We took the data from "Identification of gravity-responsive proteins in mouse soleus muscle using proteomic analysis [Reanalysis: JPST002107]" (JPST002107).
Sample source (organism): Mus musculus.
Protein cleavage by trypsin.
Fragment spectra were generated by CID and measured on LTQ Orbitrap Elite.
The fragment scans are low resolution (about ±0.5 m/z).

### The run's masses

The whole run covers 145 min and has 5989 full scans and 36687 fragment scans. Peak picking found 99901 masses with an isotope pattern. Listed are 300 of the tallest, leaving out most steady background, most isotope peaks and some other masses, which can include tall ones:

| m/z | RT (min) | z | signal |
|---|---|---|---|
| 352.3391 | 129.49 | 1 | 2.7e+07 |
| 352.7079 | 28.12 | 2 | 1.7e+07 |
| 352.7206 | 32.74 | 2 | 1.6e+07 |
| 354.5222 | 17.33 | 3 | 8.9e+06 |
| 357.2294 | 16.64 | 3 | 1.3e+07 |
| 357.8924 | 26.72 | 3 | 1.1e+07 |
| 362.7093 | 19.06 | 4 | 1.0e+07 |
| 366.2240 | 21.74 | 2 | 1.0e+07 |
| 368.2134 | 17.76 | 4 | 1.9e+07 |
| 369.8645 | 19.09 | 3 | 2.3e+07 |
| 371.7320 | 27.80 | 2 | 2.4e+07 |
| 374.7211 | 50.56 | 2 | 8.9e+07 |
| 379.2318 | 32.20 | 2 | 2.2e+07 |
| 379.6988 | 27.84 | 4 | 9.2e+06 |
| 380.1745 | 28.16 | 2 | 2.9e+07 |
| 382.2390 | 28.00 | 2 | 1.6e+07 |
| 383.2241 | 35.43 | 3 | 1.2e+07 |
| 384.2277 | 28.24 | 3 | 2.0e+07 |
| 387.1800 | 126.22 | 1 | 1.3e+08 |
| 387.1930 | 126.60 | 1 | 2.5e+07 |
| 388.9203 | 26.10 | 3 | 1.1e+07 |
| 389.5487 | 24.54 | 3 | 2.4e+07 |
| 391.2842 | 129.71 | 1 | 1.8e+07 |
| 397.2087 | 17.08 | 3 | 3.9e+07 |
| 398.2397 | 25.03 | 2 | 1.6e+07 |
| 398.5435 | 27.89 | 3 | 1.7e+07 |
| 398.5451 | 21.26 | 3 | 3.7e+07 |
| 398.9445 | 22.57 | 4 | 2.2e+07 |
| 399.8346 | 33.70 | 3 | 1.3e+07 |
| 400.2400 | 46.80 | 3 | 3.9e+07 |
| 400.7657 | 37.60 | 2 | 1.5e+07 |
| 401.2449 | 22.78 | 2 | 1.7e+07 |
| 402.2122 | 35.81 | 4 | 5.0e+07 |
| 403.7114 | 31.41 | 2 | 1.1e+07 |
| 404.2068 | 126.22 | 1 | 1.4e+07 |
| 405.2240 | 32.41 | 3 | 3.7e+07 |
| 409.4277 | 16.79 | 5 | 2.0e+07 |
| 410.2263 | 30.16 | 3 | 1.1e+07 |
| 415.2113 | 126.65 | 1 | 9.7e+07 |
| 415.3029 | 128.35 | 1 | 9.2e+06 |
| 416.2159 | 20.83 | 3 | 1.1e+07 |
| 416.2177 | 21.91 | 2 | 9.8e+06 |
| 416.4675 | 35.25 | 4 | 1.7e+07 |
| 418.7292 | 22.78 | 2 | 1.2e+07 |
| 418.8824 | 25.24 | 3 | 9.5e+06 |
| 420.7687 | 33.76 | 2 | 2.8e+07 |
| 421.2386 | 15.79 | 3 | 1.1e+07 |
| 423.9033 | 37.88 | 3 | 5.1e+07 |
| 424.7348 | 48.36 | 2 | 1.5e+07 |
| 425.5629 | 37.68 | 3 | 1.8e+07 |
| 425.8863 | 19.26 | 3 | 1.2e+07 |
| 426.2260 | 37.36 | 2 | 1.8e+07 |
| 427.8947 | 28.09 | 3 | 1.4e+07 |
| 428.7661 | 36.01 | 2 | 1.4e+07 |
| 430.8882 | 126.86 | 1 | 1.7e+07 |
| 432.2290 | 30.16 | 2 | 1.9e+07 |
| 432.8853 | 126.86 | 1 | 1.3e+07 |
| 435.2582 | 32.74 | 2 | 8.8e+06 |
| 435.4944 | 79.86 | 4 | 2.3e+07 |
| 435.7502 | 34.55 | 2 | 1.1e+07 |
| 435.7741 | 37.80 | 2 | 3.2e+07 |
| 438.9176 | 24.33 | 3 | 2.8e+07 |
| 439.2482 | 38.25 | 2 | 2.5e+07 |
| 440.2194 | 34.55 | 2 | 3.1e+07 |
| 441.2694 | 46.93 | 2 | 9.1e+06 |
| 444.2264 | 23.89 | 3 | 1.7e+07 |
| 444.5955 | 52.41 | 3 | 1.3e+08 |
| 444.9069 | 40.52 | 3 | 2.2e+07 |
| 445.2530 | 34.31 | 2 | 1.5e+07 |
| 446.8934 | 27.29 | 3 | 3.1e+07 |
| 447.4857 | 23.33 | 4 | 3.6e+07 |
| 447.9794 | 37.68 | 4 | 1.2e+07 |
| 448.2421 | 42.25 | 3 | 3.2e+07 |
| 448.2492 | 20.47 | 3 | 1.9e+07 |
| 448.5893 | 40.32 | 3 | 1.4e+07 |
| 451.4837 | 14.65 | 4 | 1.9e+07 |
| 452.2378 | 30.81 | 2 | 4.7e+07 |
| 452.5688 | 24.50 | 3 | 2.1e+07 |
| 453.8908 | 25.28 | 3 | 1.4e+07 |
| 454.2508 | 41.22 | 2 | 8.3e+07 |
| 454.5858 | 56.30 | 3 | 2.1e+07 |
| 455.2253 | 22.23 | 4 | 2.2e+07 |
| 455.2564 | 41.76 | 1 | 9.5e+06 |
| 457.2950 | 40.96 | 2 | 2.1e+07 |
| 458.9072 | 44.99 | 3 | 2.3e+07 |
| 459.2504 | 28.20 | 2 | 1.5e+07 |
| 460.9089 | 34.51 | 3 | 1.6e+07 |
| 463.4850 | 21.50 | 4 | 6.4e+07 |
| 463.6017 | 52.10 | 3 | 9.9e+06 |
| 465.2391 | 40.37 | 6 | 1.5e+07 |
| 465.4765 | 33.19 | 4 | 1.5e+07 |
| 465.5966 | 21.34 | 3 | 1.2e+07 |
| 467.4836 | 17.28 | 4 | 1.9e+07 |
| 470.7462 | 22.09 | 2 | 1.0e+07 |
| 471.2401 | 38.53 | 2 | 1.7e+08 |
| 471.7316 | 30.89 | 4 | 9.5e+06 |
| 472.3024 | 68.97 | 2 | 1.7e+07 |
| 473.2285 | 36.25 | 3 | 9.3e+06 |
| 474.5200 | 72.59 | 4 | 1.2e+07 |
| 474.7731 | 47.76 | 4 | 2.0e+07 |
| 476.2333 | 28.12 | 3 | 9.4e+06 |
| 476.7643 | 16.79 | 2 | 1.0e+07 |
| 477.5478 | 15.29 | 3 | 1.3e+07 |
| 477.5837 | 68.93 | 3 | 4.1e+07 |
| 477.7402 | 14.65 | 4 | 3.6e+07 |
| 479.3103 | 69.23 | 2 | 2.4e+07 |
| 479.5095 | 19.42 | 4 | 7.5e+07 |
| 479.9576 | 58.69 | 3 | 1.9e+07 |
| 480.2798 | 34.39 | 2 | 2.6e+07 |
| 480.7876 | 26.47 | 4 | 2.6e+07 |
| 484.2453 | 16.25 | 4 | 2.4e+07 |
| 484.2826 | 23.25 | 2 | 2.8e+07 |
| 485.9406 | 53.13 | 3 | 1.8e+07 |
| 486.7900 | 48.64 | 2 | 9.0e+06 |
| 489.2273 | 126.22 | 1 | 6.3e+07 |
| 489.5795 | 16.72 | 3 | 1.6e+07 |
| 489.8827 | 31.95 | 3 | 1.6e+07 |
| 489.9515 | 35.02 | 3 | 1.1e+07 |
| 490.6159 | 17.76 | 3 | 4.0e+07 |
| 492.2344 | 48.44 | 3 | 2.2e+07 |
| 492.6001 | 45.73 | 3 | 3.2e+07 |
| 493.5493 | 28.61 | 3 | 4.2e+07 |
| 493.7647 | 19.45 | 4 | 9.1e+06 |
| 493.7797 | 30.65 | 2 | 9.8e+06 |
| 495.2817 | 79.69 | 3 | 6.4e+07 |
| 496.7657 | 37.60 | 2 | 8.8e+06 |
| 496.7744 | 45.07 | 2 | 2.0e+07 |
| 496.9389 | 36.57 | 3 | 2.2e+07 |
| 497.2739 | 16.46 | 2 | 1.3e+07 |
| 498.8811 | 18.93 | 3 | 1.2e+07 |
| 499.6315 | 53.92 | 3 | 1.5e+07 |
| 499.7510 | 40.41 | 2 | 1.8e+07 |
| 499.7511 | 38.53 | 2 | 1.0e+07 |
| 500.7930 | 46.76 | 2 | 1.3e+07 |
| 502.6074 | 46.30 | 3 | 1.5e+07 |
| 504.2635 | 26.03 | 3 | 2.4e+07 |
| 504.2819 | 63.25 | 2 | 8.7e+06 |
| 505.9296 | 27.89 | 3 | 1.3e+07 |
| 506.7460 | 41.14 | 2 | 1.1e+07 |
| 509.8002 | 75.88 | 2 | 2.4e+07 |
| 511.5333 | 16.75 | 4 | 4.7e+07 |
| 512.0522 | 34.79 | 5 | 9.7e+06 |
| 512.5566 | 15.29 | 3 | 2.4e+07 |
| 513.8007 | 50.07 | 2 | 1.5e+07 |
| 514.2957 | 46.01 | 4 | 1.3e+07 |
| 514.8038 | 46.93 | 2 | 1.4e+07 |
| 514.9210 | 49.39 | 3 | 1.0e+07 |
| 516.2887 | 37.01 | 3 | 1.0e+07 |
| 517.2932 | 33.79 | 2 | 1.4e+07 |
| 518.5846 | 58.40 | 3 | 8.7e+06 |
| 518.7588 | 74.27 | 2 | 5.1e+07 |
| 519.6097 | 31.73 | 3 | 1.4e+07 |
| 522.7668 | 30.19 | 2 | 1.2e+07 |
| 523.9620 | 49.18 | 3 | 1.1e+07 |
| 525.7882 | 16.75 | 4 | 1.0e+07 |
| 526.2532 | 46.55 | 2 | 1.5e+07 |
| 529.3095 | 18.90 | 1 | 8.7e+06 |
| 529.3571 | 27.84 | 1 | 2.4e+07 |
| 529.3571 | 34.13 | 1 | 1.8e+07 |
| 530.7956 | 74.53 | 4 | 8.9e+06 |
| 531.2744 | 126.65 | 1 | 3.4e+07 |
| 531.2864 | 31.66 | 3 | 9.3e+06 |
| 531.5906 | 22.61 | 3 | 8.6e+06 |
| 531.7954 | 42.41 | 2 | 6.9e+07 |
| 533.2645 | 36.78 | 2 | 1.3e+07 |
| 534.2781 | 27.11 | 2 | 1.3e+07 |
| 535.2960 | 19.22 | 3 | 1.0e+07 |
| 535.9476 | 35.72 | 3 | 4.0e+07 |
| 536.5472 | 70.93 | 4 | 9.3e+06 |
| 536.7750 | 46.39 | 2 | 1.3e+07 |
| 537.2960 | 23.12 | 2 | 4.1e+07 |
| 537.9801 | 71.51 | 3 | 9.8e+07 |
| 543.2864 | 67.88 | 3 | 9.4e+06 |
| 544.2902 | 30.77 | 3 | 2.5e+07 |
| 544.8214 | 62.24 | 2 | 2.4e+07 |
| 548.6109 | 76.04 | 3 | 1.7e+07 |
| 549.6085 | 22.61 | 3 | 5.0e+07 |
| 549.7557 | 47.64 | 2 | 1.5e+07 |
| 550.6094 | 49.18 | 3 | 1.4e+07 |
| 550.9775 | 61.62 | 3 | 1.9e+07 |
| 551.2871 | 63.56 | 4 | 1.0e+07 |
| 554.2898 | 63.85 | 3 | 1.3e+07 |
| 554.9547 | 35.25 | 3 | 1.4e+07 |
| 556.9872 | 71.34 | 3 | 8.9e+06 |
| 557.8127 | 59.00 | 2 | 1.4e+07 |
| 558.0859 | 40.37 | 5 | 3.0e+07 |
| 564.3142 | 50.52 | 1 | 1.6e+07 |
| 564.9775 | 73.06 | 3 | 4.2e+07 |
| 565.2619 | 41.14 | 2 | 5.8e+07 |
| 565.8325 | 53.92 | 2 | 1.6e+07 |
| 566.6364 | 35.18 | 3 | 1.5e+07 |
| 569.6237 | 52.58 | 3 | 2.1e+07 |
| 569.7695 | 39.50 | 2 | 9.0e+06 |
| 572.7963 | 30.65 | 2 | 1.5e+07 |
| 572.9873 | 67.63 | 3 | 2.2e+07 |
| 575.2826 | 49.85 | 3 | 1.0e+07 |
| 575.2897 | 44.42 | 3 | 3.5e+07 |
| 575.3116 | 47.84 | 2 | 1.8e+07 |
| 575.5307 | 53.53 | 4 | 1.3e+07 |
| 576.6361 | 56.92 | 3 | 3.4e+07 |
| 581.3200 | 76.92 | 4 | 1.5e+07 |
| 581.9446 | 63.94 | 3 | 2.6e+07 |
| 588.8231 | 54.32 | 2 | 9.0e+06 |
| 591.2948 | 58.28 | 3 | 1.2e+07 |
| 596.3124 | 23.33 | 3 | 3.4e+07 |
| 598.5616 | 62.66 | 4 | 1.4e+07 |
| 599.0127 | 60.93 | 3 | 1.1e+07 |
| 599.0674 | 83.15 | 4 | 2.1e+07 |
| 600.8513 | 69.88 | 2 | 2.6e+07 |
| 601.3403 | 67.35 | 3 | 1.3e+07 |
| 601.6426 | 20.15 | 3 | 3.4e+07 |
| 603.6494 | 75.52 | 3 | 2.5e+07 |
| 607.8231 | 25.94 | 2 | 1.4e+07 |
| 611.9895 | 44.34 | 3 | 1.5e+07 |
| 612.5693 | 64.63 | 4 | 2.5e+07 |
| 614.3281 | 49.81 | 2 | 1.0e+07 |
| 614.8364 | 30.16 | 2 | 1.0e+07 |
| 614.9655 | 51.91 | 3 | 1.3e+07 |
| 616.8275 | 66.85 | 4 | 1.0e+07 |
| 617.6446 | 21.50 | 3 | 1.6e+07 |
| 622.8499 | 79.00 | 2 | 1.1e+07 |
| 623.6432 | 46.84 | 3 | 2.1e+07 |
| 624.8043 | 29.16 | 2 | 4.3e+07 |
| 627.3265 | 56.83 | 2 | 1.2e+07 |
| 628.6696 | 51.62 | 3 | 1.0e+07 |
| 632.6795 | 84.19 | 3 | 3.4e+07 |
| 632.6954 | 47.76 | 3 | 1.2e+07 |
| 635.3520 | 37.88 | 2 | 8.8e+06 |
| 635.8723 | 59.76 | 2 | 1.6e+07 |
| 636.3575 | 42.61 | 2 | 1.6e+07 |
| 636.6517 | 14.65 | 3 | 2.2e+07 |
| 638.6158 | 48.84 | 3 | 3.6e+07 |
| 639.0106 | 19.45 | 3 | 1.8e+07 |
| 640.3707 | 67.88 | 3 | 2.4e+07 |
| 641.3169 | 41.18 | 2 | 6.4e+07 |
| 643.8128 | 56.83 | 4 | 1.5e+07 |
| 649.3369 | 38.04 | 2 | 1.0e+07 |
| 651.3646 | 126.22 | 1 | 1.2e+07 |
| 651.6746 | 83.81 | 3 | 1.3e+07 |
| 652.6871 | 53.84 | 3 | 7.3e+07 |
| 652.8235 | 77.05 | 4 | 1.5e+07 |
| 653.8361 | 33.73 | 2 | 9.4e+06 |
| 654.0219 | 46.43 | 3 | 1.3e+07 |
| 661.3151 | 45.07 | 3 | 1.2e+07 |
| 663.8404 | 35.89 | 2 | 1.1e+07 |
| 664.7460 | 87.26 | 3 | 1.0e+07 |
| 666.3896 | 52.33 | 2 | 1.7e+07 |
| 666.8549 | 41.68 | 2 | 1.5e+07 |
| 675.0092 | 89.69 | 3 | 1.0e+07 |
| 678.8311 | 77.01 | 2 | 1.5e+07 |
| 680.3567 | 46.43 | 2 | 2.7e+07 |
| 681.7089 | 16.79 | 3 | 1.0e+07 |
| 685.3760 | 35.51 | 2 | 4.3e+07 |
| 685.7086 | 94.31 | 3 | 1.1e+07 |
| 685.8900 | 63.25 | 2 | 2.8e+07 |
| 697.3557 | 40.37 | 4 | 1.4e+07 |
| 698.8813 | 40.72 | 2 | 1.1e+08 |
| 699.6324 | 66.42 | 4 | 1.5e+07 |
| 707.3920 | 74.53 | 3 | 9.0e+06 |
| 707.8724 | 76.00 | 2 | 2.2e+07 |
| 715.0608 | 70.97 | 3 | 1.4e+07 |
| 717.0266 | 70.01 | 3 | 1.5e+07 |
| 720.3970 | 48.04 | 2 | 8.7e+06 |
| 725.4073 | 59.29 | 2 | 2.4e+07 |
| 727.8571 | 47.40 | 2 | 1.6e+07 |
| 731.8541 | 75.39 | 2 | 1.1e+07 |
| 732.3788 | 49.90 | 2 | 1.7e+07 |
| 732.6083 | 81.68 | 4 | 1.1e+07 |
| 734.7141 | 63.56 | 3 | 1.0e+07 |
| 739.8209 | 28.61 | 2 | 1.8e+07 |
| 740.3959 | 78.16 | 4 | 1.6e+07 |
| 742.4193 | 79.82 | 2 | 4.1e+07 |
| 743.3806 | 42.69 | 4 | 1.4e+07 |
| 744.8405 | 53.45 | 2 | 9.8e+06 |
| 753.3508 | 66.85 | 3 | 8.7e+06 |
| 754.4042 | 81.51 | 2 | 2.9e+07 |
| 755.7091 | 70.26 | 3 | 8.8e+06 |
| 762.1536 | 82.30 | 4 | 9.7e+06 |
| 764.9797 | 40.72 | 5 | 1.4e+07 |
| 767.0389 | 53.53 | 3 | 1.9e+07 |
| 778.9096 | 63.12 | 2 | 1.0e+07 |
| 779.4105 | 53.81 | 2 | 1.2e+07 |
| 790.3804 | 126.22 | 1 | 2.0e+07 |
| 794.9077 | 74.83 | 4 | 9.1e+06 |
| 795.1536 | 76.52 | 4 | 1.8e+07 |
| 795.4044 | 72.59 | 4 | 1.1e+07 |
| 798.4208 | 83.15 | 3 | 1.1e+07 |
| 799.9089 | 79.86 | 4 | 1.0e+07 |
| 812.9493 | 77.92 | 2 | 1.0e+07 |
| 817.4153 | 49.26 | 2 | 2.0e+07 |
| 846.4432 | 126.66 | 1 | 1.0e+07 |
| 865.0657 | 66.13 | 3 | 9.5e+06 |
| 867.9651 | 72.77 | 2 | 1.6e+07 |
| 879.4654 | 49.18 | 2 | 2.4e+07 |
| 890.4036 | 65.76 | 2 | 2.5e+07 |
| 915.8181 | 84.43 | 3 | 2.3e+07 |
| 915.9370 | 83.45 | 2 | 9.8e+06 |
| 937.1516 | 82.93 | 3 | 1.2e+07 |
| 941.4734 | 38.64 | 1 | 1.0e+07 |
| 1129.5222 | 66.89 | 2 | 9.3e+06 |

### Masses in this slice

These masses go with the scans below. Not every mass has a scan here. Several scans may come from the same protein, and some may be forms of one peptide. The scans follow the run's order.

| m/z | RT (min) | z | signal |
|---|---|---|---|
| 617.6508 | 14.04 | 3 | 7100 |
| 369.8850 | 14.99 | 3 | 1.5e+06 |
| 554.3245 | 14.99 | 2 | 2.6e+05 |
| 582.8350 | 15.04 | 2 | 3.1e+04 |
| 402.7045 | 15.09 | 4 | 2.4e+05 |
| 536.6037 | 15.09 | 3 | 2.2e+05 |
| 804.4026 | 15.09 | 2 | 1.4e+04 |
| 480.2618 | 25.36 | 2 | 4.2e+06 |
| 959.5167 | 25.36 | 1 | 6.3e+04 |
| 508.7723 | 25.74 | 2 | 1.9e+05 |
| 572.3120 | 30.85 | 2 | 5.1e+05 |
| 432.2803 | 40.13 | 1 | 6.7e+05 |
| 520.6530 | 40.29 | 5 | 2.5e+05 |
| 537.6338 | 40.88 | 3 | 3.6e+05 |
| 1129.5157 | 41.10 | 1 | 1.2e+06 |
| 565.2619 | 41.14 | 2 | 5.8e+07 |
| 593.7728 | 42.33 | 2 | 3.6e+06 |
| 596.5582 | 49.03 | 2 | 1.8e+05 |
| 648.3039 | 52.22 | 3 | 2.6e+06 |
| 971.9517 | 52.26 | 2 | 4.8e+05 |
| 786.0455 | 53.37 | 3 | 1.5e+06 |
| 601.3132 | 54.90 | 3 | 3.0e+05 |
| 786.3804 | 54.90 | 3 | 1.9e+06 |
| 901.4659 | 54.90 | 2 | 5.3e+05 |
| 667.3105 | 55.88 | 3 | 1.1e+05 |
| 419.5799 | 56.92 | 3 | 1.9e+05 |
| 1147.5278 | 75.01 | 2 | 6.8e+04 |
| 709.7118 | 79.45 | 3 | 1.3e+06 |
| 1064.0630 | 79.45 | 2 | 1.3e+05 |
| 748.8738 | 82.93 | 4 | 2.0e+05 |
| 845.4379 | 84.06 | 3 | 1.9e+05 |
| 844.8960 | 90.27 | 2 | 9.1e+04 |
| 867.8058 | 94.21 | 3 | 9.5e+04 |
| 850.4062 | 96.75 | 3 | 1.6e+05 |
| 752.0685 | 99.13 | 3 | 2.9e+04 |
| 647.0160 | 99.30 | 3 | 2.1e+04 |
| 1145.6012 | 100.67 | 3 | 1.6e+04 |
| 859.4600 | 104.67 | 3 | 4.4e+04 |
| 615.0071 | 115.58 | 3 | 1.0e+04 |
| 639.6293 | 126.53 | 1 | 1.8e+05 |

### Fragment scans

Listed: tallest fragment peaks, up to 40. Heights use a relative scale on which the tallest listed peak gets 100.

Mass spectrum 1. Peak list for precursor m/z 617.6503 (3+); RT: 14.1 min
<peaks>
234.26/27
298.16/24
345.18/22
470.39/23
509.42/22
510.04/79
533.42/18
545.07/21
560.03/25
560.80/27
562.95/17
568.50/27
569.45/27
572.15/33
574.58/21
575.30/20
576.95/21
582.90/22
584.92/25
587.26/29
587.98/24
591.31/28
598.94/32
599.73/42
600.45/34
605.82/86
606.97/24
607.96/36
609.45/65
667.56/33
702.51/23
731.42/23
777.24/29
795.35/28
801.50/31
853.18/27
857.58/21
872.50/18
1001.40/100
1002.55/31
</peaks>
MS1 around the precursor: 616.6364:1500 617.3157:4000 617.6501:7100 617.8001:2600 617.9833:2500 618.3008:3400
Candidate sequences:
1. HC[Carbamidomethyl]VKGVTEAHVDQKNK picked at isotope +1 [55%]
Source protein: Glutamine amidotransferase-like class 1 domain-containing protein 3, mitochondrial (Gatd3, Q9D172), if the peptide is right
Peak assignments: b2 (298.16) | y8^2 (470.39) | b12^2 (667.56) | y6 (731.42) | y14^2 (777.24) | b14^2 (795.35)

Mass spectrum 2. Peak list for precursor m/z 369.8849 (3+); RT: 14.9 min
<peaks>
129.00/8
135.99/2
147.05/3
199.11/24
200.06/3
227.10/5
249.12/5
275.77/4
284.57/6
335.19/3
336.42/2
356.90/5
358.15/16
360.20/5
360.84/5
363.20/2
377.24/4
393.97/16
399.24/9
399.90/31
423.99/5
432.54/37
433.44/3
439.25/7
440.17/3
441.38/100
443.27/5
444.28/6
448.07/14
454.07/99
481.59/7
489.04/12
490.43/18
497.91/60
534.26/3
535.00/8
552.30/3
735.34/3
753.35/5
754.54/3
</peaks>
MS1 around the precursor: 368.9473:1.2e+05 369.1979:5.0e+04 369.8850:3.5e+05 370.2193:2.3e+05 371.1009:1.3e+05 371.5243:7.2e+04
Candidate sequences:
1. LIKGEKYEK [99%]
Source protein: Succinyl-CoA:3-ketoacid coenzyme A transferase 1, mitochondrial (Oxct1, Q9D0K2)
Peak assignments: imm. Y (135.99) | y1 (147.05) | a2 (199.11) | b2 (227.10) | b6^2 (335.19) | y6^2 (377.24) | y3 (439.25) | y7^2 (441.38) | y8-H2O^2 (489.04) | y8^2 (497.91) | y6 (753.35) | y6 M+1 (754.54)

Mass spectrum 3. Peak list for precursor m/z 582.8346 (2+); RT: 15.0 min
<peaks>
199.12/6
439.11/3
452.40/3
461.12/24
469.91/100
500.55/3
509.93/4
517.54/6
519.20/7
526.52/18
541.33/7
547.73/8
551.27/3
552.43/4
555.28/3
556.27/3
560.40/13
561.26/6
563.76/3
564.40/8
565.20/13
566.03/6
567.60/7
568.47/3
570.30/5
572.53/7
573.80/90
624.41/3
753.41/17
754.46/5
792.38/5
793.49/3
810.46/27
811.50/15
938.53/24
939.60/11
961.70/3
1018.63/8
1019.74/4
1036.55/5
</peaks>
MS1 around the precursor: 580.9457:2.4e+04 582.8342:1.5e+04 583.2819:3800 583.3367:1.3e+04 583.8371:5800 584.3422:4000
Compared with scan 2, this peptide measures about 57.02 Da heavier. Recurring here: that scan's y3. Moved by the same mass, divided by the ion's charge: scan 2's y6 to 810.46, y7^2 to 469.91, y8^2 to 526.52.
Candidate sequences:
1. LIKGEK[Carbamidomethyl]YEK [65%]
Source protein: Succinyl-CoA:3-ketoacid coenzyme A transferase 1, mitochondrial (Oxct1, Q9D0K2), if the peptide is right
Peak assignments: a2 (199.12) | y3 (439.11) | y7^2 (469.91) | y8^2 (526.52) | b5 (541.33) | prec-H2O^2 (573.80) | y4 (624.41) | y5 (753.41) | y5 M+1 (754.46) | y6-H2O (792.38) | y6 (810.46) | y6 M+1 (811.50) | y7 (938.53) | y7 M+1 (939.60) | b8 (1018.63) | b8 M+1 (1019.74)

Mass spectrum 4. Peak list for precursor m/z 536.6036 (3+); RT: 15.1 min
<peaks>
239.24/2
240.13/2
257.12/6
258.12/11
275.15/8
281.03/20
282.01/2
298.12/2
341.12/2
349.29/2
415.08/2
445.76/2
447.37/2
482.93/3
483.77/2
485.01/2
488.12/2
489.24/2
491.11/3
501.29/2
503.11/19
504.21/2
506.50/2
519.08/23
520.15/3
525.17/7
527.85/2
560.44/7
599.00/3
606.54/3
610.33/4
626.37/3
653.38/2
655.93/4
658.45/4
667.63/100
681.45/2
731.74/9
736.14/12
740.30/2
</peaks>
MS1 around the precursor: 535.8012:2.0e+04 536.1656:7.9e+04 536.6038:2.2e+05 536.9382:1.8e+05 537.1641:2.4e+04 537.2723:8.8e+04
Candidate sequences:
1. HC[Carbamidomethyl]VKGVTEAHVDQK [99%]
Source protein: Glutamine amidotransferase-like class 1 domain-containing protein 3, mitochondrial (Gatd3, Q9D172)
Peak assignments: y2-H2O (257.12) | y2-NH3 (258.12) | y2 (275.15) | b2-NH3 (281.03) | b2 (298.12) | b4 (525.17) | b10^2 (560.44) | y11^2 (606.54) | y5 (626.37) | y12^2 (655.93) | b12^2 (667.63) | b13^2 (731.74) | y13^2 (736.14)

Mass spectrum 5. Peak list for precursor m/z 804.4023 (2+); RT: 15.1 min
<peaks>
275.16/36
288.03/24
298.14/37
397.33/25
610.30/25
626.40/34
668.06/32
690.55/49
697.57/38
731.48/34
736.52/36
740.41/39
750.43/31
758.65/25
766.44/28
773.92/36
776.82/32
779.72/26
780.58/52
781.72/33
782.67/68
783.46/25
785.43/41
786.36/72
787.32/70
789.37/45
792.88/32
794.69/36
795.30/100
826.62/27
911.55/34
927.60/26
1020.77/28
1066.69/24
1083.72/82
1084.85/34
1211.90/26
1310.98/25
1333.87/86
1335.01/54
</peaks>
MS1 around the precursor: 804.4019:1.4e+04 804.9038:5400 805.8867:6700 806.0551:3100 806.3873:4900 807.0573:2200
Same neutral mass as scan 4, in a different charge state and at about the same time. Recurring here: scan 4's b2, b13^2, y2 and y5.
Candidate sequences:
1. HC[Carbamidomethyl]VKGVTEAHVDQK [99%]
Source protein: Glutamine amidotransferase-like class 1 domain-containing protein 3, mitochondrial (Gatd3, Q9D172)
Peak assignments: y2 (275.16) | b2 (298.14) | b3 (397.33) | b11^2 (610.30) | y5 (626.40) | y6 (697.57) | b13^2 (731.48) | b7 (782.67) | prec-H2O^2 (795.30) | y7 (826.62) | b8 (911.55) | y8 (927.60) | y10-NH3 (1066.69) | y10 (1083.72) | y10 M+1 (1084.85) | y11 (1211.90) | y12 (1310.98) | b12 (1333.87) | b12 M+1 (1335.01)

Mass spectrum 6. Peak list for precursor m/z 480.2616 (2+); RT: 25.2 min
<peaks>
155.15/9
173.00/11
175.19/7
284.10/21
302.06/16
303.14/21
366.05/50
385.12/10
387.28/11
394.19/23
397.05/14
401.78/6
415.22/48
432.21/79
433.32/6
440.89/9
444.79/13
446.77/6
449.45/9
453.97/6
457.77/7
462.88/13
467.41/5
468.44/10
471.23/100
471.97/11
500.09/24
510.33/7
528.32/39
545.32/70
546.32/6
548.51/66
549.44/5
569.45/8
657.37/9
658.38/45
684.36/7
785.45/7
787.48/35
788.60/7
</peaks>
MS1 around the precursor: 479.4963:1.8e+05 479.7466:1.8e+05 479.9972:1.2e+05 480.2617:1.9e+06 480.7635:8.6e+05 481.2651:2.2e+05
Candidate sequences:
1. ATELIEQR [99%]
Source protein: Ankyrin repeat domain-containing protein 2 (Ankrd2, Q9WV06)
Peak assignments: b2-H2O (155.15) | b2 (173.00) | y1 (175.19) | b3-H2O (284.10) | b3 (302.06) | y2 (303.14) | y6^2 (394.19) | b4 (415.22) | y3 (432.21) | y3 M+1 (433.32) | y7^2 (444.79) | prec-H2O^2 (471.23) | b5-H2O (510.33) | b5 (528.32) | y4 (545.32) | y4 M+1 (546.32) | b6 (657.37) | y5 (658.38) | b7 (785.45) | y6 (787.48) | y6 M+1 (788.60)

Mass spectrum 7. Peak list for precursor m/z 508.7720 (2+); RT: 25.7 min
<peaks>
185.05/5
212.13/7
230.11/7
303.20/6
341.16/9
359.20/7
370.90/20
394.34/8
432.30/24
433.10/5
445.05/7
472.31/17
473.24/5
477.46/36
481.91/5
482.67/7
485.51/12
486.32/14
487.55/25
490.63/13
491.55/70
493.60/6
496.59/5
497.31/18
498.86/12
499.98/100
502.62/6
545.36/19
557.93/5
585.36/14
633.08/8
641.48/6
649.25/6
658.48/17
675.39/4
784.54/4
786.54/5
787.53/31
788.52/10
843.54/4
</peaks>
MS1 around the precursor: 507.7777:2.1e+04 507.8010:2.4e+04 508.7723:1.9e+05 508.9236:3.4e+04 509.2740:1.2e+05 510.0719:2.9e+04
Relative to scan 6, the neutral mass is about 57.02 Da heavier. The peaks in common include that scan's y2, y3, y4, y5, y6, y6^2 and y7^2. Shifted by that mass: scan 6's b2 to 230.11, b3 to 359.20, b4 to 472.31, b5 to 585.36.
Candidate sequences:
1. [Carbamidomethyl]-ATELIEQR [65%]
Source protein: Ankyrin repeat domain-containing protein 2 (Ankrd2, Q9WV06), if the peptide is right
Peak assignments: b2-H2O (212.13) | b2 (230.11) | y2 (303.20) | b3-H2O (341.16) | b3 (359.20) | y6^2 (394.34) | y3 (432.30) | y7^2 (445.05) | b4 (472.31) | b4 M+1 (473.24) | prec-H2O^2 (499.98) | y4 (545.36) | b5 (585.36) | y5-NH3 (641.48) | y5 (658.48) | y6 (787.53) | y6 M+1 (788.52)

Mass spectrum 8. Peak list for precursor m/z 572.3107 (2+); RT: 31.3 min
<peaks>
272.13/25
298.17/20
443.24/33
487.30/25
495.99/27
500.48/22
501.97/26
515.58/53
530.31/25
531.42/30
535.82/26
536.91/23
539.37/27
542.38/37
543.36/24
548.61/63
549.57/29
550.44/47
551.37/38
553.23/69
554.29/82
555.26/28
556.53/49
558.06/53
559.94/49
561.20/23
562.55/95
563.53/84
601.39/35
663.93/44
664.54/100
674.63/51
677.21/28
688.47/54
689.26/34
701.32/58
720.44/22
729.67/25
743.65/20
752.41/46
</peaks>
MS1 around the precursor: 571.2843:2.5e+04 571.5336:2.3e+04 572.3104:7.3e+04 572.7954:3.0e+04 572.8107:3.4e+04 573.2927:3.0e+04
Candidate sequences:
1. DGSVAIASK[Carbamyl]PR [30%]
Source protein: Succinyl-CoA:3-ketoacid coenzyme A transferase 1, mitochondrial (Oxct1, Q9D0K2), if the peptide is right
Peak assignments: y2 (272.13) | y3 (443.24) | y4 (530.31) | y5 (601.39) | b8 (701.32)

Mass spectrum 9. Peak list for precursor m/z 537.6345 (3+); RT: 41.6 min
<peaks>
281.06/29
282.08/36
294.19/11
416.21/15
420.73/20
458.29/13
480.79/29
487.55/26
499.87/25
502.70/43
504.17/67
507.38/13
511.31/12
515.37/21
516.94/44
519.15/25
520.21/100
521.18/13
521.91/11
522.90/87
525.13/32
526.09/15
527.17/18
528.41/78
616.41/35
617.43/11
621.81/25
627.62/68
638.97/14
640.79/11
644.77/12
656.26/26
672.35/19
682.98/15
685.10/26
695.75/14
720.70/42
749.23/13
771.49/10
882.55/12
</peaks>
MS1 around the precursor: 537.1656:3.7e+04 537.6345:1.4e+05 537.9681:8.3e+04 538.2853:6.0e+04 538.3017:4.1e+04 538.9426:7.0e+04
Candidate sequences:
1. [Carbamidomethyl]-GGGEPKGELLEAIKR [35%]
2. GGGE[Carbamidomethyl]PKGELLEAIKR [20%]
3. GGGEPK[Carbamidomethyl]GELLEAIKR [10%]
4. GGGEPKGE[Carbamidomethyl]LLEAIKR [5%]
Source protein: Superoxide dismutase [Mn], mitochondrial (Sod2, P09671), if the peptide is right
Peak assignments for the leading candidate: y3 (416.21) | y13^3 (480.79) | y4 (487.55) | y14^3 (499.87) | y5 (616.41) | y5 M+1 (617.43) | y11^2 (627.62) | y13^2 (720.70) | y14^2 (749.23) | b9 (882.55)

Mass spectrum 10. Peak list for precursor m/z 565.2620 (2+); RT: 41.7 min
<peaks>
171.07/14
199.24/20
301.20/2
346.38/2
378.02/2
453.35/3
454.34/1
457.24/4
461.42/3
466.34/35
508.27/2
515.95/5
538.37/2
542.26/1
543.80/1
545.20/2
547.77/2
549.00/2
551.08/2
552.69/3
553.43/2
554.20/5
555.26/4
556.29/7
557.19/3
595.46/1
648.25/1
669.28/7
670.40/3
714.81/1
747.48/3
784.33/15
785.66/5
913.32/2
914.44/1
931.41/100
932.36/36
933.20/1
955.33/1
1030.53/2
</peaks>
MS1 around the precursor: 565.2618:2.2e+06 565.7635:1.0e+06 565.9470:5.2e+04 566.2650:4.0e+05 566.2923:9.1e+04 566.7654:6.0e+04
Candidate sequences:
1. VVFDDTYDR [99%]
Source protein: Carbonic anhydrase 3 (Ca3, P16015)
Peak assignments: a2 (171.07) | b2 (199.24) | b3 (346.38) | y3 (453.35) | y7-H2O^2 (457.24) | b4 (461.42) | y7^2 (466.34) | y8^2 (515.95) | y4 (554.20) | prec-H2O^2 (556.29) | y5 (669.28) | y5 M+1 (670.40) | y6 (784.33) | y7-H2O (913.32) | y7 (931.41) | y7 M+1 (932.36) | y8 (1030.53)

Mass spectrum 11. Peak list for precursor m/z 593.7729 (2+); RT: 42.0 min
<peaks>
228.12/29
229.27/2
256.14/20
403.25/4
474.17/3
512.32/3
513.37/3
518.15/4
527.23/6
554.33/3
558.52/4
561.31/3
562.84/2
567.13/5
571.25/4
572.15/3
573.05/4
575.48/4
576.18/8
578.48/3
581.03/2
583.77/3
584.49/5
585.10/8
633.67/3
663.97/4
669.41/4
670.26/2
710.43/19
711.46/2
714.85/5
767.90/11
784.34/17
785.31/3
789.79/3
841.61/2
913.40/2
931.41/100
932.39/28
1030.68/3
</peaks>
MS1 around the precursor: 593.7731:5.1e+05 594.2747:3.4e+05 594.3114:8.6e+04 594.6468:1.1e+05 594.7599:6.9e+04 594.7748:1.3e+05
Against scan 10, this peptide measures about 57.02 Da heavier. Shared peaks include that scan's y4, y5, y6 and y7. Moved by the same mass: scan 10's b2 to 256.14, b3 to 403.25, b4 to 518.15.
Candidate sequences:
1. [Carbamidomethyl]-VVFDDTYDR [80%]
Source protein: Carbonic anhydrase 3 (Ca3, P16015), if the peptide is right
Peak assignments: a2 (228.12) | b2 (256.14) | b3 (403.25) | b4 (518.15) | y4 (554.33) | y5 (669.41) | y5 M+1 (670.26) | y6 (784.34) | y6 M+1 (785.31) | y7-H2O (913.40) | y7 (931.41) | y7 M+1 (932.39)

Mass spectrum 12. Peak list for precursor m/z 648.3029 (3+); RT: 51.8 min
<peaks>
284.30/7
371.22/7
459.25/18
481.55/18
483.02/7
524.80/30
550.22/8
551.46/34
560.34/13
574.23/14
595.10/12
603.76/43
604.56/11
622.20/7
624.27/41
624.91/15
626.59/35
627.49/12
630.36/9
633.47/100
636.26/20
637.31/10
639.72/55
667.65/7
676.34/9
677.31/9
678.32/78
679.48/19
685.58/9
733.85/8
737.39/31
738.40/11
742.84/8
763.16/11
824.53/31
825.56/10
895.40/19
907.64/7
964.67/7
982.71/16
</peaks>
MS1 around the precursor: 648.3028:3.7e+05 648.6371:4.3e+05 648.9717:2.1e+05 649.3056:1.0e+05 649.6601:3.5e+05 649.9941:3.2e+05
Candidate sequences:
1. HDPSLQPWSASYDPGSAK [90%]
Source protein: Carbonic anhydrase 3 (Ca3, P16015)
Peak assignments: y5 (459.25) | b8^2 (481.55) | b9^2 (524.80) | b5 (550.22) | b10-H2O^2 (551.46) | b10^2 (560.34) | y6 (574.23) | b11^2 (603.76) | y12^2 (633.47) | b12-H2O^2 (676.34) | b6 (678.32) | b6 M+1 (679.48) | b12^2 (685.58) | b13-H2O^2 (733.85) | y7 (737.39) | y7 M+1 (738.40) | b13^2 (742.84) | y8 (824.53) | y8 M+1 (825.56) | y9 (895.40)

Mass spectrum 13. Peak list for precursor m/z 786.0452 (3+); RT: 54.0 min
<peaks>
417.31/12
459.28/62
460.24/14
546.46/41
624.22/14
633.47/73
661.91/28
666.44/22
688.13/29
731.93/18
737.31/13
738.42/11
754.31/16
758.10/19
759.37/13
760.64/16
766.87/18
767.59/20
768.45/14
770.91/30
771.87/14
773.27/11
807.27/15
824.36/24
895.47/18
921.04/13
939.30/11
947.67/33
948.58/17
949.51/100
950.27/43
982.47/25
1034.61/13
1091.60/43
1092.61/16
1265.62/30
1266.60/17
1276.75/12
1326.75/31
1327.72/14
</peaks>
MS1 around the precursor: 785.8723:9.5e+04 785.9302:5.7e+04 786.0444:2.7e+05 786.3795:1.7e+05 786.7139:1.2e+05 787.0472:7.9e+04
Candidate sequences:
1. [Carbamidomethyl]-DIKHDPSLQPWSASYDPGSAK [20%]
2. D[Carbamidomethyl]IKHDPSLQPWSASYDPGSAK [5%]
3. DIK[Carbamidomethyl]HDPSLQPWSASYDPGSAK [5%]
4. DIKH[Carbamidomethyl]DPSLQPWSASYDPGSAK [5%]
Source protein: Carbonic anhydrase 3 (Ca3, P16015), if the peptide is right
Peak assignments for the leading candidate: y5 (459.28) | y5 M+1 (460.24) | b9^2 (546.46) | y12^2 (633.47) | b5 (666.44) | b11^2 (688.13) | y7 (737.31) | y14^2 (754.31) | b13-H2O^2 (758.10) | b13^2 (766.87) | y8 (824.36) | y9 (895.47) | b16^2 (949.51) | y10 (982.47) | b9 (1091.60) | y12 (1265.62) | y12 M+1 (1266.60)

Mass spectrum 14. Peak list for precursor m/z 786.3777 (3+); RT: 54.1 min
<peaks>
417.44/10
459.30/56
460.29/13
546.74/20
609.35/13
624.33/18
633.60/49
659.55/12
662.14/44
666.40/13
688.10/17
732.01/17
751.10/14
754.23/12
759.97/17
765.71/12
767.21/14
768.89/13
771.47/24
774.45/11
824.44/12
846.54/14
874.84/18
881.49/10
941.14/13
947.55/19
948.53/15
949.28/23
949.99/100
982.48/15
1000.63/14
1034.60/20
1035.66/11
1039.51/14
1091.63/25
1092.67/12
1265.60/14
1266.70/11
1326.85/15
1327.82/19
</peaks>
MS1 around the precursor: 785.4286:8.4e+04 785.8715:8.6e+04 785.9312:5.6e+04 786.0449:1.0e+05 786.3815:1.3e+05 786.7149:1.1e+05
Candidate sequences: unassigned

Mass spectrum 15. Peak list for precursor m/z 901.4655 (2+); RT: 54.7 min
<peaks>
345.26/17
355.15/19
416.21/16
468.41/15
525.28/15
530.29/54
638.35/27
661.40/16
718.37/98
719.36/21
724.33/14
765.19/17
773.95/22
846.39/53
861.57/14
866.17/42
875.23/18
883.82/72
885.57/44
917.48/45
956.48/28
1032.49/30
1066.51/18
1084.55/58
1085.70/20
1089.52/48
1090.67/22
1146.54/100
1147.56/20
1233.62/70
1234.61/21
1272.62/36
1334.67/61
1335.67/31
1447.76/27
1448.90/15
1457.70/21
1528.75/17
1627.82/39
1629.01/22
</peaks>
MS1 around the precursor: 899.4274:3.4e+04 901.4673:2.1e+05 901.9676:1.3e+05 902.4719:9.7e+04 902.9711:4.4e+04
Candidate sequences:
1. AIAVLTSGGDAQGMNAAVR [99%]
Source protein: ATP-dependent 6-phosphofructokinase, muscle type (Pfkm, P47857)
Peak assignments: y3 (345.26) | b4 (355.15) | y4 (416.21) | b5 (468.41) | y5 (530.29) | b7-H2O (638.35) | y6 (661.40) | y7 (718.37) | y7 M+1 (719.36) | y15^2 (724.33) | y16^2 (773.95) | y8 (846.39) | y18^2 (866.17) | b10 (885.57) | y9 (917.48) | b11 (956.48) | y10 (1032.49) | b12-H2O (1066.51) | b12 (1084.55) | b12 M+1 (1085.70) | y11 (1089.52) | y11 M+1 (1090.67) | y12 (1146.54) | y12 M+1 (1147.56) | y13 (1233.62) | y13 M+1 (1234.61) | b14 (1272.62) | y14 (1334.67) | y14 M+1 (1335.67) | y15 (1447.76) | y15 M+1 (1448.90) | b16 (1457.70) | b17 (1528.75) | b18 (1627.82) | b18 M+1 (1629.01)

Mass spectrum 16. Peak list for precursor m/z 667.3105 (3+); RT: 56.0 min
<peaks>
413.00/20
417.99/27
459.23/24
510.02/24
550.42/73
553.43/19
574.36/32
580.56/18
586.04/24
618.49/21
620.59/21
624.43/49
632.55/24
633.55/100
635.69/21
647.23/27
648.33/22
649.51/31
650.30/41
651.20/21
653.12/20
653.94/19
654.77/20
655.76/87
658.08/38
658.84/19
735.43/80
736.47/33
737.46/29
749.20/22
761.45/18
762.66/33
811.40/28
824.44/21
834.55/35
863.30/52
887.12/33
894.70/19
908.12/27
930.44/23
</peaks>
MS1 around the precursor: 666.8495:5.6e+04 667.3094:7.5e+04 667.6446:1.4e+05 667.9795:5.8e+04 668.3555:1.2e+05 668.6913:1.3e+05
Candidate sequences:
1. [Carbamidomethyl]-HDPSLQPWSASYDPGSAK [30%]
2. H[Carbamidomethyl]DPSLQPWSASYDPGSAK [5%]
Source protein: Carbonic anhydrase 3 (Ca3, P16015), if the peptide is right
Peak assignments for the leading candidate: y8^2 (413.00) | y5 (459.23) | b8^2 (510.02) | b9^2 (553.43) | y6 (574.36) | b11^2 (632.55) | y12^2 (633.55) | b6 (735.43) | b6 M+1 (736.47) | y8 (824.44)

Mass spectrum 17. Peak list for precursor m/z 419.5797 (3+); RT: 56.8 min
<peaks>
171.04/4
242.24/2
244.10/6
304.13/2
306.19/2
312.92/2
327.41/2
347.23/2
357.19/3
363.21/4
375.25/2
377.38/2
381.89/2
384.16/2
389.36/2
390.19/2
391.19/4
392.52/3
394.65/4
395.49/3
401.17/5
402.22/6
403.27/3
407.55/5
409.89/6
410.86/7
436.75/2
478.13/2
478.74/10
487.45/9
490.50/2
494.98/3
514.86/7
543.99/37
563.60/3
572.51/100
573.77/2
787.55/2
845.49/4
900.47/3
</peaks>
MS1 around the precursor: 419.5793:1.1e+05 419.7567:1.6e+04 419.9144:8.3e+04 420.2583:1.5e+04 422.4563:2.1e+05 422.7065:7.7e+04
Candidate sequences:
1. GGELSMVILLPK [85%]
Source protein: Leukocyte elastase inhibitor A (Serpinb1a, Q9D154)
Peak assignments: none made

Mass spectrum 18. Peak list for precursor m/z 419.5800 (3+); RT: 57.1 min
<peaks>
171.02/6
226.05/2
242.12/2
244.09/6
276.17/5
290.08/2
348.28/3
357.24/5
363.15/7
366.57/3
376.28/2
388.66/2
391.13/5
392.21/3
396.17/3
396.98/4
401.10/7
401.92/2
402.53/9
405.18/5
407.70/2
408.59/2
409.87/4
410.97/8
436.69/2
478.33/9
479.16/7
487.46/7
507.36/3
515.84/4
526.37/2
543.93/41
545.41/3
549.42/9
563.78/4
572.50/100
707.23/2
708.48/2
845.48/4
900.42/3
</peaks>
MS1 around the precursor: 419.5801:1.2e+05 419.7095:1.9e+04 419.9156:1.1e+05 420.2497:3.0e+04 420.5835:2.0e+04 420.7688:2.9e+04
Candidate sequences:
1. GGELSMVILLPK [45%]
Source protein: Leukocyte elastase inhibitor A (Serpinb1a, Q9D154), if the peptide is right
Peak assignments: b9 (900.42)

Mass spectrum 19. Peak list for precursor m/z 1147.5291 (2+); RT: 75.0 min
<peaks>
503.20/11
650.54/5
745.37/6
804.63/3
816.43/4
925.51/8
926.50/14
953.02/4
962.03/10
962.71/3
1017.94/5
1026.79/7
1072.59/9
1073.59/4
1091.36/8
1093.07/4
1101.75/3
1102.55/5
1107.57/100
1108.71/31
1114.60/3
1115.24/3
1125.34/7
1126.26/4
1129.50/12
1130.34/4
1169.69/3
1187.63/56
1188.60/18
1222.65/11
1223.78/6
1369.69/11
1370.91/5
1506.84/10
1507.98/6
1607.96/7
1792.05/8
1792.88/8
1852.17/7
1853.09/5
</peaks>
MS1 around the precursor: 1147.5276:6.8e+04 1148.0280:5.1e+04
Candidate sequences:
1. [Carbamidomethyl]-GKEAPFTHFDPSC[Carbamidomethyl]LFPAC[Carbamidomethyl]R [45%]
2. GK[Carbamidomethyl]EAPFTHFDPSC[Carbamidomethyl]LFPAC[Carbamidomethyl]R [25%]
Source protein: Carbonic anhydrase 3 (Ca3, P16015), if the peptide is right
Peak assignments for the leading candidate: y4 (503.20) | y5 (650.54) | y13^2 (804.63) | b8 (925.51) | y15^2 (926.50) | y16-H2O^2 (953.02) | y16^2 (962.03) | y17^2 (1026.79) | b9 (1072.59) | b9 M+1 (1073.59) | y9 (1107.57) | y9 M+1 (1108.71) | b10-H2O (1169.69) | b10 (1187.63) | b10 M+1 (1188.60) | y10 (1222.65) | y10 M+1 (1223.78) | y11 (1369.69) | y12 (1506.84) | y12 M+1 (1507.98) | b15 (1792.05) | b15 M+1 (1792.88)

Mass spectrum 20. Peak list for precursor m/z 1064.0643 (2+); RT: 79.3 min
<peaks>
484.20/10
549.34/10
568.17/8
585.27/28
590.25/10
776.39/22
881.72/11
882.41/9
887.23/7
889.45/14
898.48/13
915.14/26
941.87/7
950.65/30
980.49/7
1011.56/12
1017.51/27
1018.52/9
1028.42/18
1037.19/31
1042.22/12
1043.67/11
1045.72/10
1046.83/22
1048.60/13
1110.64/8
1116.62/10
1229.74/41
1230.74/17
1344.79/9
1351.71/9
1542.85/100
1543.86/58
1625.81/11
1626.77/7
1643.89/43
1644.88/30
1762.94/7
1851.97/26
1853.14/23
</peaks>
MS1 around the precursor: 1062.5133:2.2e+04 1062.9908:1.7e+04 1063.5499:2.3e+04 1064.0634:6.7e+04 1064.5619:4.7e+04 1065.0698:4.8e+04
Candidate sequences:
1. NLAGKTPTDLVQLWQADTR [99%]
Source protein: Ankyrin repeat domain-containing protein 2 (Ankrd2, Q9WV06)
Peak assignments: b5 (484.20) | b6-NH3 (568.17) | b6 (585.27) | y5 (590.25) | y6 (776.39) | y7 (889.45) | b9 (898.48) | y16^2 (915.14) | y17^2 (950.65) | b10 (1011.56) | y8 (1017.51) | y8 M+1 (1018.52) | b11 (1110.64) | y9 (1116.62) | y10 (1229.74) | y10 M+1 (1230.74) | y11 (1344.79) | b13 (1351.71) | y13 (1542.85) | y13 M+1 (1543.86) | y14-H2O (1625.81) | y14 (1643.89) | y14 M+1 (1644.88) | b17 (1851.97) | b17 M+1 (1853.14)

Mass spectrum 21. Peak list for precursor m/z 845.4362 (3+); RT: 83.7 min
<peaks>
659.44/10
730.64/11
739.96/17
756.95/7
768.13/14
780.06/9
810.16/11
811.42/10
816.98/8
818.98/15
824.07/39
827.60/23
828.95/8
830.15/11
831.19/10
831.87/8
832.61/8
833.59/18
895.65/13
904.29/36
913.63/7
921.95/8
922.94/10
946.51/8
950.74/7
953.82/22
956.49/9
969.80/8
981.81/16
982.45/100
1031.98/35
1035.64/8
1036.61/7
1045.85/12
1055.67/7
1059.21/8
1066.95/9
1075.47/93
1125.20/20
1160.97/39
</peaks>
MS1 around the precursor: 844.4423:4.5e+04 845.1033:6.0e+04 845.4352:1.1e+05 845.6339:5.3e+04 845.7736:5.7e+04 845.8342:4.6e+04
Candidate sequences:
1. LTAVSVGVQGSGWGWLGFN[Deamidated]KEQGR [15%]
2. LTAVSVGVQ[Deamidated]GSGWGWLGFNKEQGR [10%]
3. LTAVSVGVQGSGWGWLGFNKEQ[Deamidated]GR [10%]
Source protein: Superoxide dismutase [Mn], mitochondrial (Sod2, P09671), if the peptide is right
Peak assignments for the leading candidate: y12^2 (739.96) | y16^2 (904.29) | b19-H2O^2 (950.74) | y17^2 (953.82) | y18^2 (982.45) | y19^2 (1031.98) | y20^2 (1075.47) | y21^2 (1125.20) | y22^2 (1160.97)

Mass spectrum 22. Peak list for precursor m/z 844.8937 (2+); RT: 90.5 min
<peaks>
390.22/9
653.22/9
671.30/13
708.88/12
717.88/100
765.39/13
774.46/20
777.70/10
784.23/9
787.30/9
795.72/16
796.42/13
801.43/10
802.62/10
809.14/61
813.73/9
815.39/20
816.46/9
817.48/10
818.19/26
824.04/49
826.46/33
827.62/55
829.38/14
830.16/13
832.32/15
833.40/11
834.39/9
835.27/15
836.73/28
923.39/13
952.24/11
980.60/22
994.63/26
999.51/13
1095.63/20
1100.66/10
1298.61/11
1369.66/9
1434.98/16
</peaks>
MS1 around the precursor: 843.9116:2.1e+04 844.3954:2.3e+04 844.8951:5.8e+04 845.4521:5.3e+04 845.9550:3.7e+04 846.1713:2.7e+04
Candidate sequences:
1. [Carbamyl]-TDVETTYADFIASGR [30%]
Source protein: cAMP-dependent protein kinase inhibitor alpha (Pkia, P63248), if the peptide is right
Peak assignments: y4 (390.22) | y7 (765.39) | b7-H2O (835.27) | y9 (999.51) | y10 (1100.66)

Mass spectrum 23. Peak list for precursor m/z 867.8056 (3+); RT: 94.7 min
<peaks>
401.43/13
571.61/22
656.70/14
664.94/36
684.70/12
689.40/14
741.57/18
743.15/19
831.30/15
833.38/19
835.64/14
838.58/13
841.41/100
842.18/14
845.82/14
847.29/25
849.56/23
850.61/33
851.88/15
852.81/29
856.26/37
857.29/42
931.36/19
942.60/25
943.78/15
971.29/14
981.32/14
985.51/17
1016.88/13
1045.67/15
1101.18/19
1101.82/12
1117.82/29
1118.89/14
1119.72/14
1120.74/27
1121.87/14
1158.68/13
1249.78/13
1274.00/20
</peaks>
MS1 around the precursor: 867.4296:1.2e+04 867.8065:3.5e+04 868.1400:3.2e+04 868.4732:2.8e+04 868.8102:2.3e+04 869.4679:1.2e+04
Candidate sequences:
1. TGVK[Carbamidomethyl]DLTAVSNNAGVDNFGLGLLLR [20%]
2. [Carbamidomethyl]-TGVKDLTAVSNNAGVDNFGLGLLLR [10%]
3. TGVKD[Carbamidomethyl]LTAVSNNAGVDNFGLGLLLR [5%]
Source protein: Succinyl-CoA:3-ketoacid coenzyme A transferase 1, mitochondrial (Oxct1, Q9D0K2), if the peptide is right
Peak assignments for the leading candidate: y3 (401.43) | y5 (571.61) | b13^2 (664.94) | y6 (684.70) | y7 (741.57) | b15^2 (743.15) | b17^2 (857.29) | b18^2 (931.36) | b9 (942.60) | b9 M+1 (943.78) | b22^2 (1101.18) | y10 (1117.82) | y10 M+1 (1118.89) | y12 (1274.00)

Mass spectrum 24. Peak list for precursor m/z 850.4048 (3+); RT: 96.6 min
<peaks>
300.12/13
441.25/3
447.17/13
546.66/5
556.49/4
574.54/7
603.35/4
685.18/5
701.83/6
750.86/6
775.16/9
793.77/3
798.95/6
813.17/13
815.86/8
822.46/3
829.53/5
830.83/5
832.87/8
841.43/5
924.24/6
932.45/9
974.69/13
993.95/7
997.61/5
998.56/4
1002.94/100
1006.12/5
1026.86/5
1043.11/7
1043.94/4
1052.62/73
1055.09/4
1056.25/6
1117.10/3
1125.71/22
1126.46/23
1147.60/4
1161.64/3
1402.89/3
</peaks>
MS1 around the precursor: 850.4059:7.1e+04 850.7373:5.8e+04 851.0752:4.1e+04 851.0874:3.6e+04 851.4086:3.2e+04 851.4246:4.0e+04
Candidate sequences: no confident match

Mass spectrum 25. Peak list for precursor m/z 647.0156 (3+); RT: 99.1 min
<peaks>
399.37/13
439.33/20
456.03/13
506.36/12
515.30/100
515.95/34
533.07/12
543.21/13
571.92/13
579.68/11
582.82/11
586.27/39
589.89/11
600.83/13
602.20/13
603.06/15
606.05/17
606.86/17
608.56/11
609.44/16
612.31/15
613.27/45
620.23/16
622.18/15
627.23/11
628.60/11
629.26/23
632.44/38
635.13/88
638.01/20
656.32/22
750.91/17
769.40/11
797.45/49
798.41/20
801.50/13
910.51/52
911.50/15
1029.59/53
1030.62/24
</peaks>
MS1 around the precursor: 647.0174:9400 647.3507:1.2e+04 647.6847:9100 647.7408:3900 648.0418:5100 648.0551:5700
Candidate sequences: unknown

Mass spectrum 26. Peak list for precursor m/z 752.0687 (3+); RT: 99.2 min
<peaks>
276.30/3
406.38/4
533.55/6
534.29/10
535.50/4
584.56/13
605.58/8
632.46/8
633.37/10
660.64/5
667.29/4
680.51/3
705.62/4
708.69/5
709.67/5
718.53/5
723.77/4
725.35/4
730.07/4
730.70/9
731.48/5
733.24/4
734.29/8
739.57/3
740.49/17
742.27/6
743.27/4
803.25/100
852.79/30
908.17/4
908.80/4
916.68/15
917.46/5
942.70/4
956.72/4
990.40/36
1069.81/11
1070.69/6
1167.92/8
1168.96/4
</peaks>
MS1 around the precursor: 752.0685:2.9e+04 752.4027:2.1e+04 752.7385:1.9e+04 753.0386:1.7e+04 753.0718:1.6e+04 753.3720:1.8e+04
Candidate sequences:
1. QFFQVPLNIPKDFFGETVK [99%]
Source protein: Glutathione S-transferase kappa 1 (Gstk1, Q9DCM2)
Peak assignments: b2 (276.30) | b3-NH3 (406.38) | b4-NH3 (534.29) | y10^2 (584.56) | b5-NH3 (633.37) | y6 (680.51) | b12-H2O^2 (705.62) | b6-NH3 (730.70) | y14^2 (803.25) | y15^2 or b14-H2O^2 (852.79) | y16^2 (916.68) | y8 (942.70) | b8-H2O (956.72) | y17^2 (990.40) | b9-H2O (1069.81)

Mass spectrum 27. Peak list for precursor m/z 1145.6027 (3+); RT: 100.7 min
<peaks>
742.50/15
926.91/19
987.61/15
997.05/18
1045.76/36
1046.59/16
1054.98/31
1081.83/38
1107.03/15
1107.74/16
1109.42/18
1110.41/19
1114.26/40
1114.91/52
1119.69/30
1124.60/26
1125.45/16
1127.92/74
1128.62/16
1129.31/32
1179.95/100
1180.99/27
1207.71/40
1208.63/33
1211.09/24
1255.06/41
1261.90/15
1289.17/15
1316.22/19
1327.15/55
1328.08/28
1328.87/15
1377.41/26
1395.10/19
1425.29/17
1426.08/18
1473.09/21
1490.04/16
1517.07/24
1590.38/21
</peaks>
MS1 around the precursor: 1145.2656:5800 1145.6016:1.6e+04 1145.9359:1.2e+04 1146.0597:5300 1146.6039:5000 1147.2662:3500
Candidate sequences:
1. SVTLEDGRTFTPGQGNNAYVFPGVALGVIAGGIR picked at isotope +1 [85%]
Source protein: NADP-dependent malic enzyme, mitochondrial (Me3, Q8BMF3)
Peak assignments: y8 (742.50) | y10 (926.91) | b20-H2O^2 (1045.76) | b20^2 (1054.98) | y23^2 (1114.26) | y13 (1179.95) | y13 M+1 (1180.99) | b11 (1207.71) | b11 M+1 (1208.63) | b24^2 (1255.06) | y26^2 (1289.17) | y14 (1327.15) | y14 M+1 (1328.08) | y15 (1426.08) | b14 (1490.04) | b30^2 (1517.07)

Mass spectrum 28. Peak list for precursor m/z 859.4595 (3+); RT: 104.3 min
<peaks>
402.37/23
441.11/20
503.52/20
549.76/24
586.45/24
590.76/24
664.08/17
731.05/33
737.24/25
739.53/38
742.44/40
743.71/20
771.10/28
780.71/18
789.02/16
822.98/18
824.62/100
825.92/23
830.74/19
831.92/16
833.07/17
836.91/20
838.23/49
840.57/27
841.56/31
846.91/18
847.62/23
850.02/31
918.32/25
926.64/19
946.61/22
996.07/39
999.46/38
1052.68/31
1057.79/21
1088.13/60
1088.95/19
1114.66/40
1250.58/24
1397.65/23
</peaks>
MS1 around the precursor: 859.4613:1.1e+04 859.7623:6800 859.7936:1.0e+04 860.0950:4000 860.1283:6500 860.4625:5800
Candidate sequences:
1. TFTPGQGNNAYVFPGVALGVIAGGIR [90%]
Source protein: NADP-dependent malic enzyme, mitochondrial (Me3, Q8BMF3)
Peak assignments: y4 or b8^2 (402.37) | y6 (586.45) | y13^2 (590.76) | y14^2 (664.08) | y8 (742.44) | b16^2 (825.92) | y17^2 (830.74) | b18^2 (918.32) | y10 (926.64) | b19^2 (946.61) | b20^2 (996.07) | b21^2 (1052.68) | b22^2 (1088.13) | b12 (1250.58) | b13 (1397.65)

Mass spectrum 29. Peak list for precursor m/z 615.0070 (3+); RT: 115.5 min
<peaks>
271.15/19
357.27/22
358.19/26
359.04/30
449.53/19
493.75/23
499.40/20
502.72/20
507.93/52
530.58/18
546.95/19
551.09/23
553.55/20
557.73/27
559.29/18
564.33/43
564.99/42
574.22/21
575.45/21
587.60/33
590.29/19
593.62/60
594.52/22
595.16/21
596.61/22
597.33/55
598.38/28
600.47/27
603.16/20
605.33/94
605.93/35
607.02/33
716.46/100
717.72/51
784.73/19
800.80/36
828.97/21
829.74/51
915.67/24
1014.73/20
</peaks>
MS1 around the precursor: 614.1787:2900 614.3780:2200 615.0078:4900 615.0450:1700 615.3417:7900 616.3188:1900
Candidate sequences:
1. ADTAEKALDVIVDLLEK [99%]
Source protein: Secernin-3 (Scrn3, Q3TMH2)
Peak assignments: y6^2 (359.04) | b9-H2O^2 (449.53) | y4 (502.72) | b10^2 (507.93) | b11^2 (564.33) | y5-NH3 (600.47) | y6 (716.46) | b15^2 (784.73) | b8 (800.80) | y15^2 (828.97) | y7 (829.74) | b9 (915.67) | b10 (1014.73)

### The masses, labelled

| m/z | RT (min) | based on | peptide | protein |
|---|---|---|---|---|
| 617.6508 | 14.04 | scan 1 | HC[Carbamidomethyl]VKGVTEAHVDQKNK picked at isotope +1 (uncertain) | Gatd3, if the peptide is right |
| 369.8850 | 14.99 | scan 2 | LIKGEKYEK | Oxct1 |
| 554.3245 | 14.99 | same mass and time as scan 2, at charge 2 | LIKGEKYEK | Oxct1 |
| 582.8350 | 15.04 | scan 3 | LIKGEK[Carbamidomethyl]YEK (uncertain) | Oxct1, if the peptide is right |
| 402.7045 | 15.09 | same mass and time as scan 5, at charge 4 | HC[Carbamidomethyl]VKGVTEAHVDQK | Gatd3 |
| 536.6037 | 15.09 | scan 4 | HC[Carbamidomethyl]VKGVTEAHVDQK | Gatd3 |
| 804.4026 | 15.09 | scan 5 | HC[Carbamidomethyl]VKGVTEAHVDQK | Gatd3 |
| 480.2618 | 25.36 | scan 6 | ATELIEQR | Ankrd2 |
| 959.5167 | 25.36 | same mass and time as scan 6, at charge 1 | ATELIEQR | Ankrd2 |
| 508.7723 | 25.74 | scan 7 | [Carbamidomethyl]-ATELIEQR (uncertain) | Ankrd2, if the peptide is right |
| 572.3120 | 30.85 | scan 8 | DGSVAIASK[Carbamyl]PR (only a guess) | Oxct1, if the peptide is right |
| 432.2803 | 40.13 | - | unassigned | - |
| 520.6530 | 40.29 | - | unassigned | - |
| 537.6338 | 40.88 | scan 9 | [Carbamidomethyl]-GGGEPKGELLEAIKR (only a guess) | Sod2, if the peptide is right |
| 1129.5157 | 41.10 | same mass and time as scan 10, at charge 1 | VVFDDTYDR | Ca3 |
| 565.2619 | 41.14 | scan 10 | VVFDDTYDR | Ca3 |
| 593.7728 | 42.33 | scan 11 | [Carbamidomethyl]-VVFDDTYDR (uncertain) | Ca3, if the peptide is right |
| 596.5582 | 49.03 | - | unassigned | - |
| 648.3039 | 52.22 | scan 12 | HDPSLQPWSASYDPGSAK | Ca3 |
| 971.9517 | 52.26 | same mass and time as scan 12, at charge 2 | HDPSLQPWSASYDPGSAK | Ca3 |
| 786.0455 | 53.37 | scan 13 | [Carbamidomethyl]-DIKHDPSLQPWSASYDPGSAK (only a guess) | Ca3, if the peptide is right |
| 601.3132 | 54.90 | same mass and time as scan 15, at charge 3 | AIAVLTSGGDAQGMNAAVR | Pfkm |
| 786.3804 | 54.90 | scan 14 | unassigned | - |
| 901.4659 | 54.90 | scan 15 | AIAVLTSGGDAQGMNAAVR | Pfkm |
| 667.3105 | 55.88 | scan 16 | [Carbamidomethyl]-HDPSLQPWSASYDPGSAK (only a guess) | Ca3, if the peptide is right |
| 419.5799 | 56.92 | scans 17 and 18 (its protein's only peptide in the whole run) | GGELSMVILLPK | Serpinb1a (rests on one peptide) |
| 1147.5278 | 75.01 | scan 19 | [Carbamidomethyl]-GKEAPFTHFDPSC[Carbamidomethyl]LFPAC[Carbamidomethyl]R (only a guess) | Ca3, if the peptide is right |
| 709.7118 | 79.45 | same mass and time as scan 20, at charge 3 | NLAGKTPTDLVQLWQADTR | Ankrd2 |
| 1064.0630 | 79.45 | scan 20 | NLAGKTPTDLVQLWQADTR | Ankrd2 |
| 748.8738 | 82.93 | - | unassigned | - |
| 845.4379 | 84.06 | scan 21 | LTAVSVGVQGSGWGWLGFN[Deamidated]KEQGR (only a guess) | Sod2, if the peptide is right |
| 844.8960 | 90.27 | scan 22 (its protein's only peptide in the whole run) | [Carbamyl]-TDVETTYADFIASGR (only a guess) | Pkia, if the peptide is right (rests on one peptide) |
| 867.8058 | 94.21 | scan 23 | TGVK[Carbamidomethyl]DLTAVSNNAGVDNFGLGLLLR (only a guess) | Oxct1, if the peptide is right |
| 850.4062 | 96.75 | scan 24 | unassigned | - |
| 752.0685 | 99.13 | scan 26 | QFFQVPLNIPKDFFGETVK | Gstk1 |
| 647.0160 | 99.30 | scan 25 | unassigned | - |
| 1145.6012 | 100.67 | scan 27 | SVTLEDGRTFTPGQGNNAYVFPGVALGVIAGGIR picked at isotope +1 | Me3 |
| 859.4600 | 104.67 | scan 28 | TFTPGQGNNAYVFPGVALGVIAGGIR | Me3 |
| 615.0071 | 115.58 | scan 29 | ADTAEKALDVIVDLLEK | Scrn3 |
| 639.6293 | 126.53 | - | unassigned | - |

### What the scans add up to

- Scans 6 and 20: 2 peptides of Ankyrin repeat domain-containing protein 2 (Ankrd2, Q9WV06). These scans cover residues 10-17 and 279-297 of its 328 residues. Scan 7 may belong here too.
- Scans 10 and 12: 2 peptides of Carbonic anhydrase 3 (Ca3, P16015). These scans cover residues 40-57 and 68-76 of its 260 residues. Scans 11, 13, 16 and 19 may belong here too.
- Scans 27 and 28: 2 peptides of NADP-dependent malic enzyme, mitochondrial (Me3, Q8BMF3). These scans cover residues 473-506 of its 604 residues.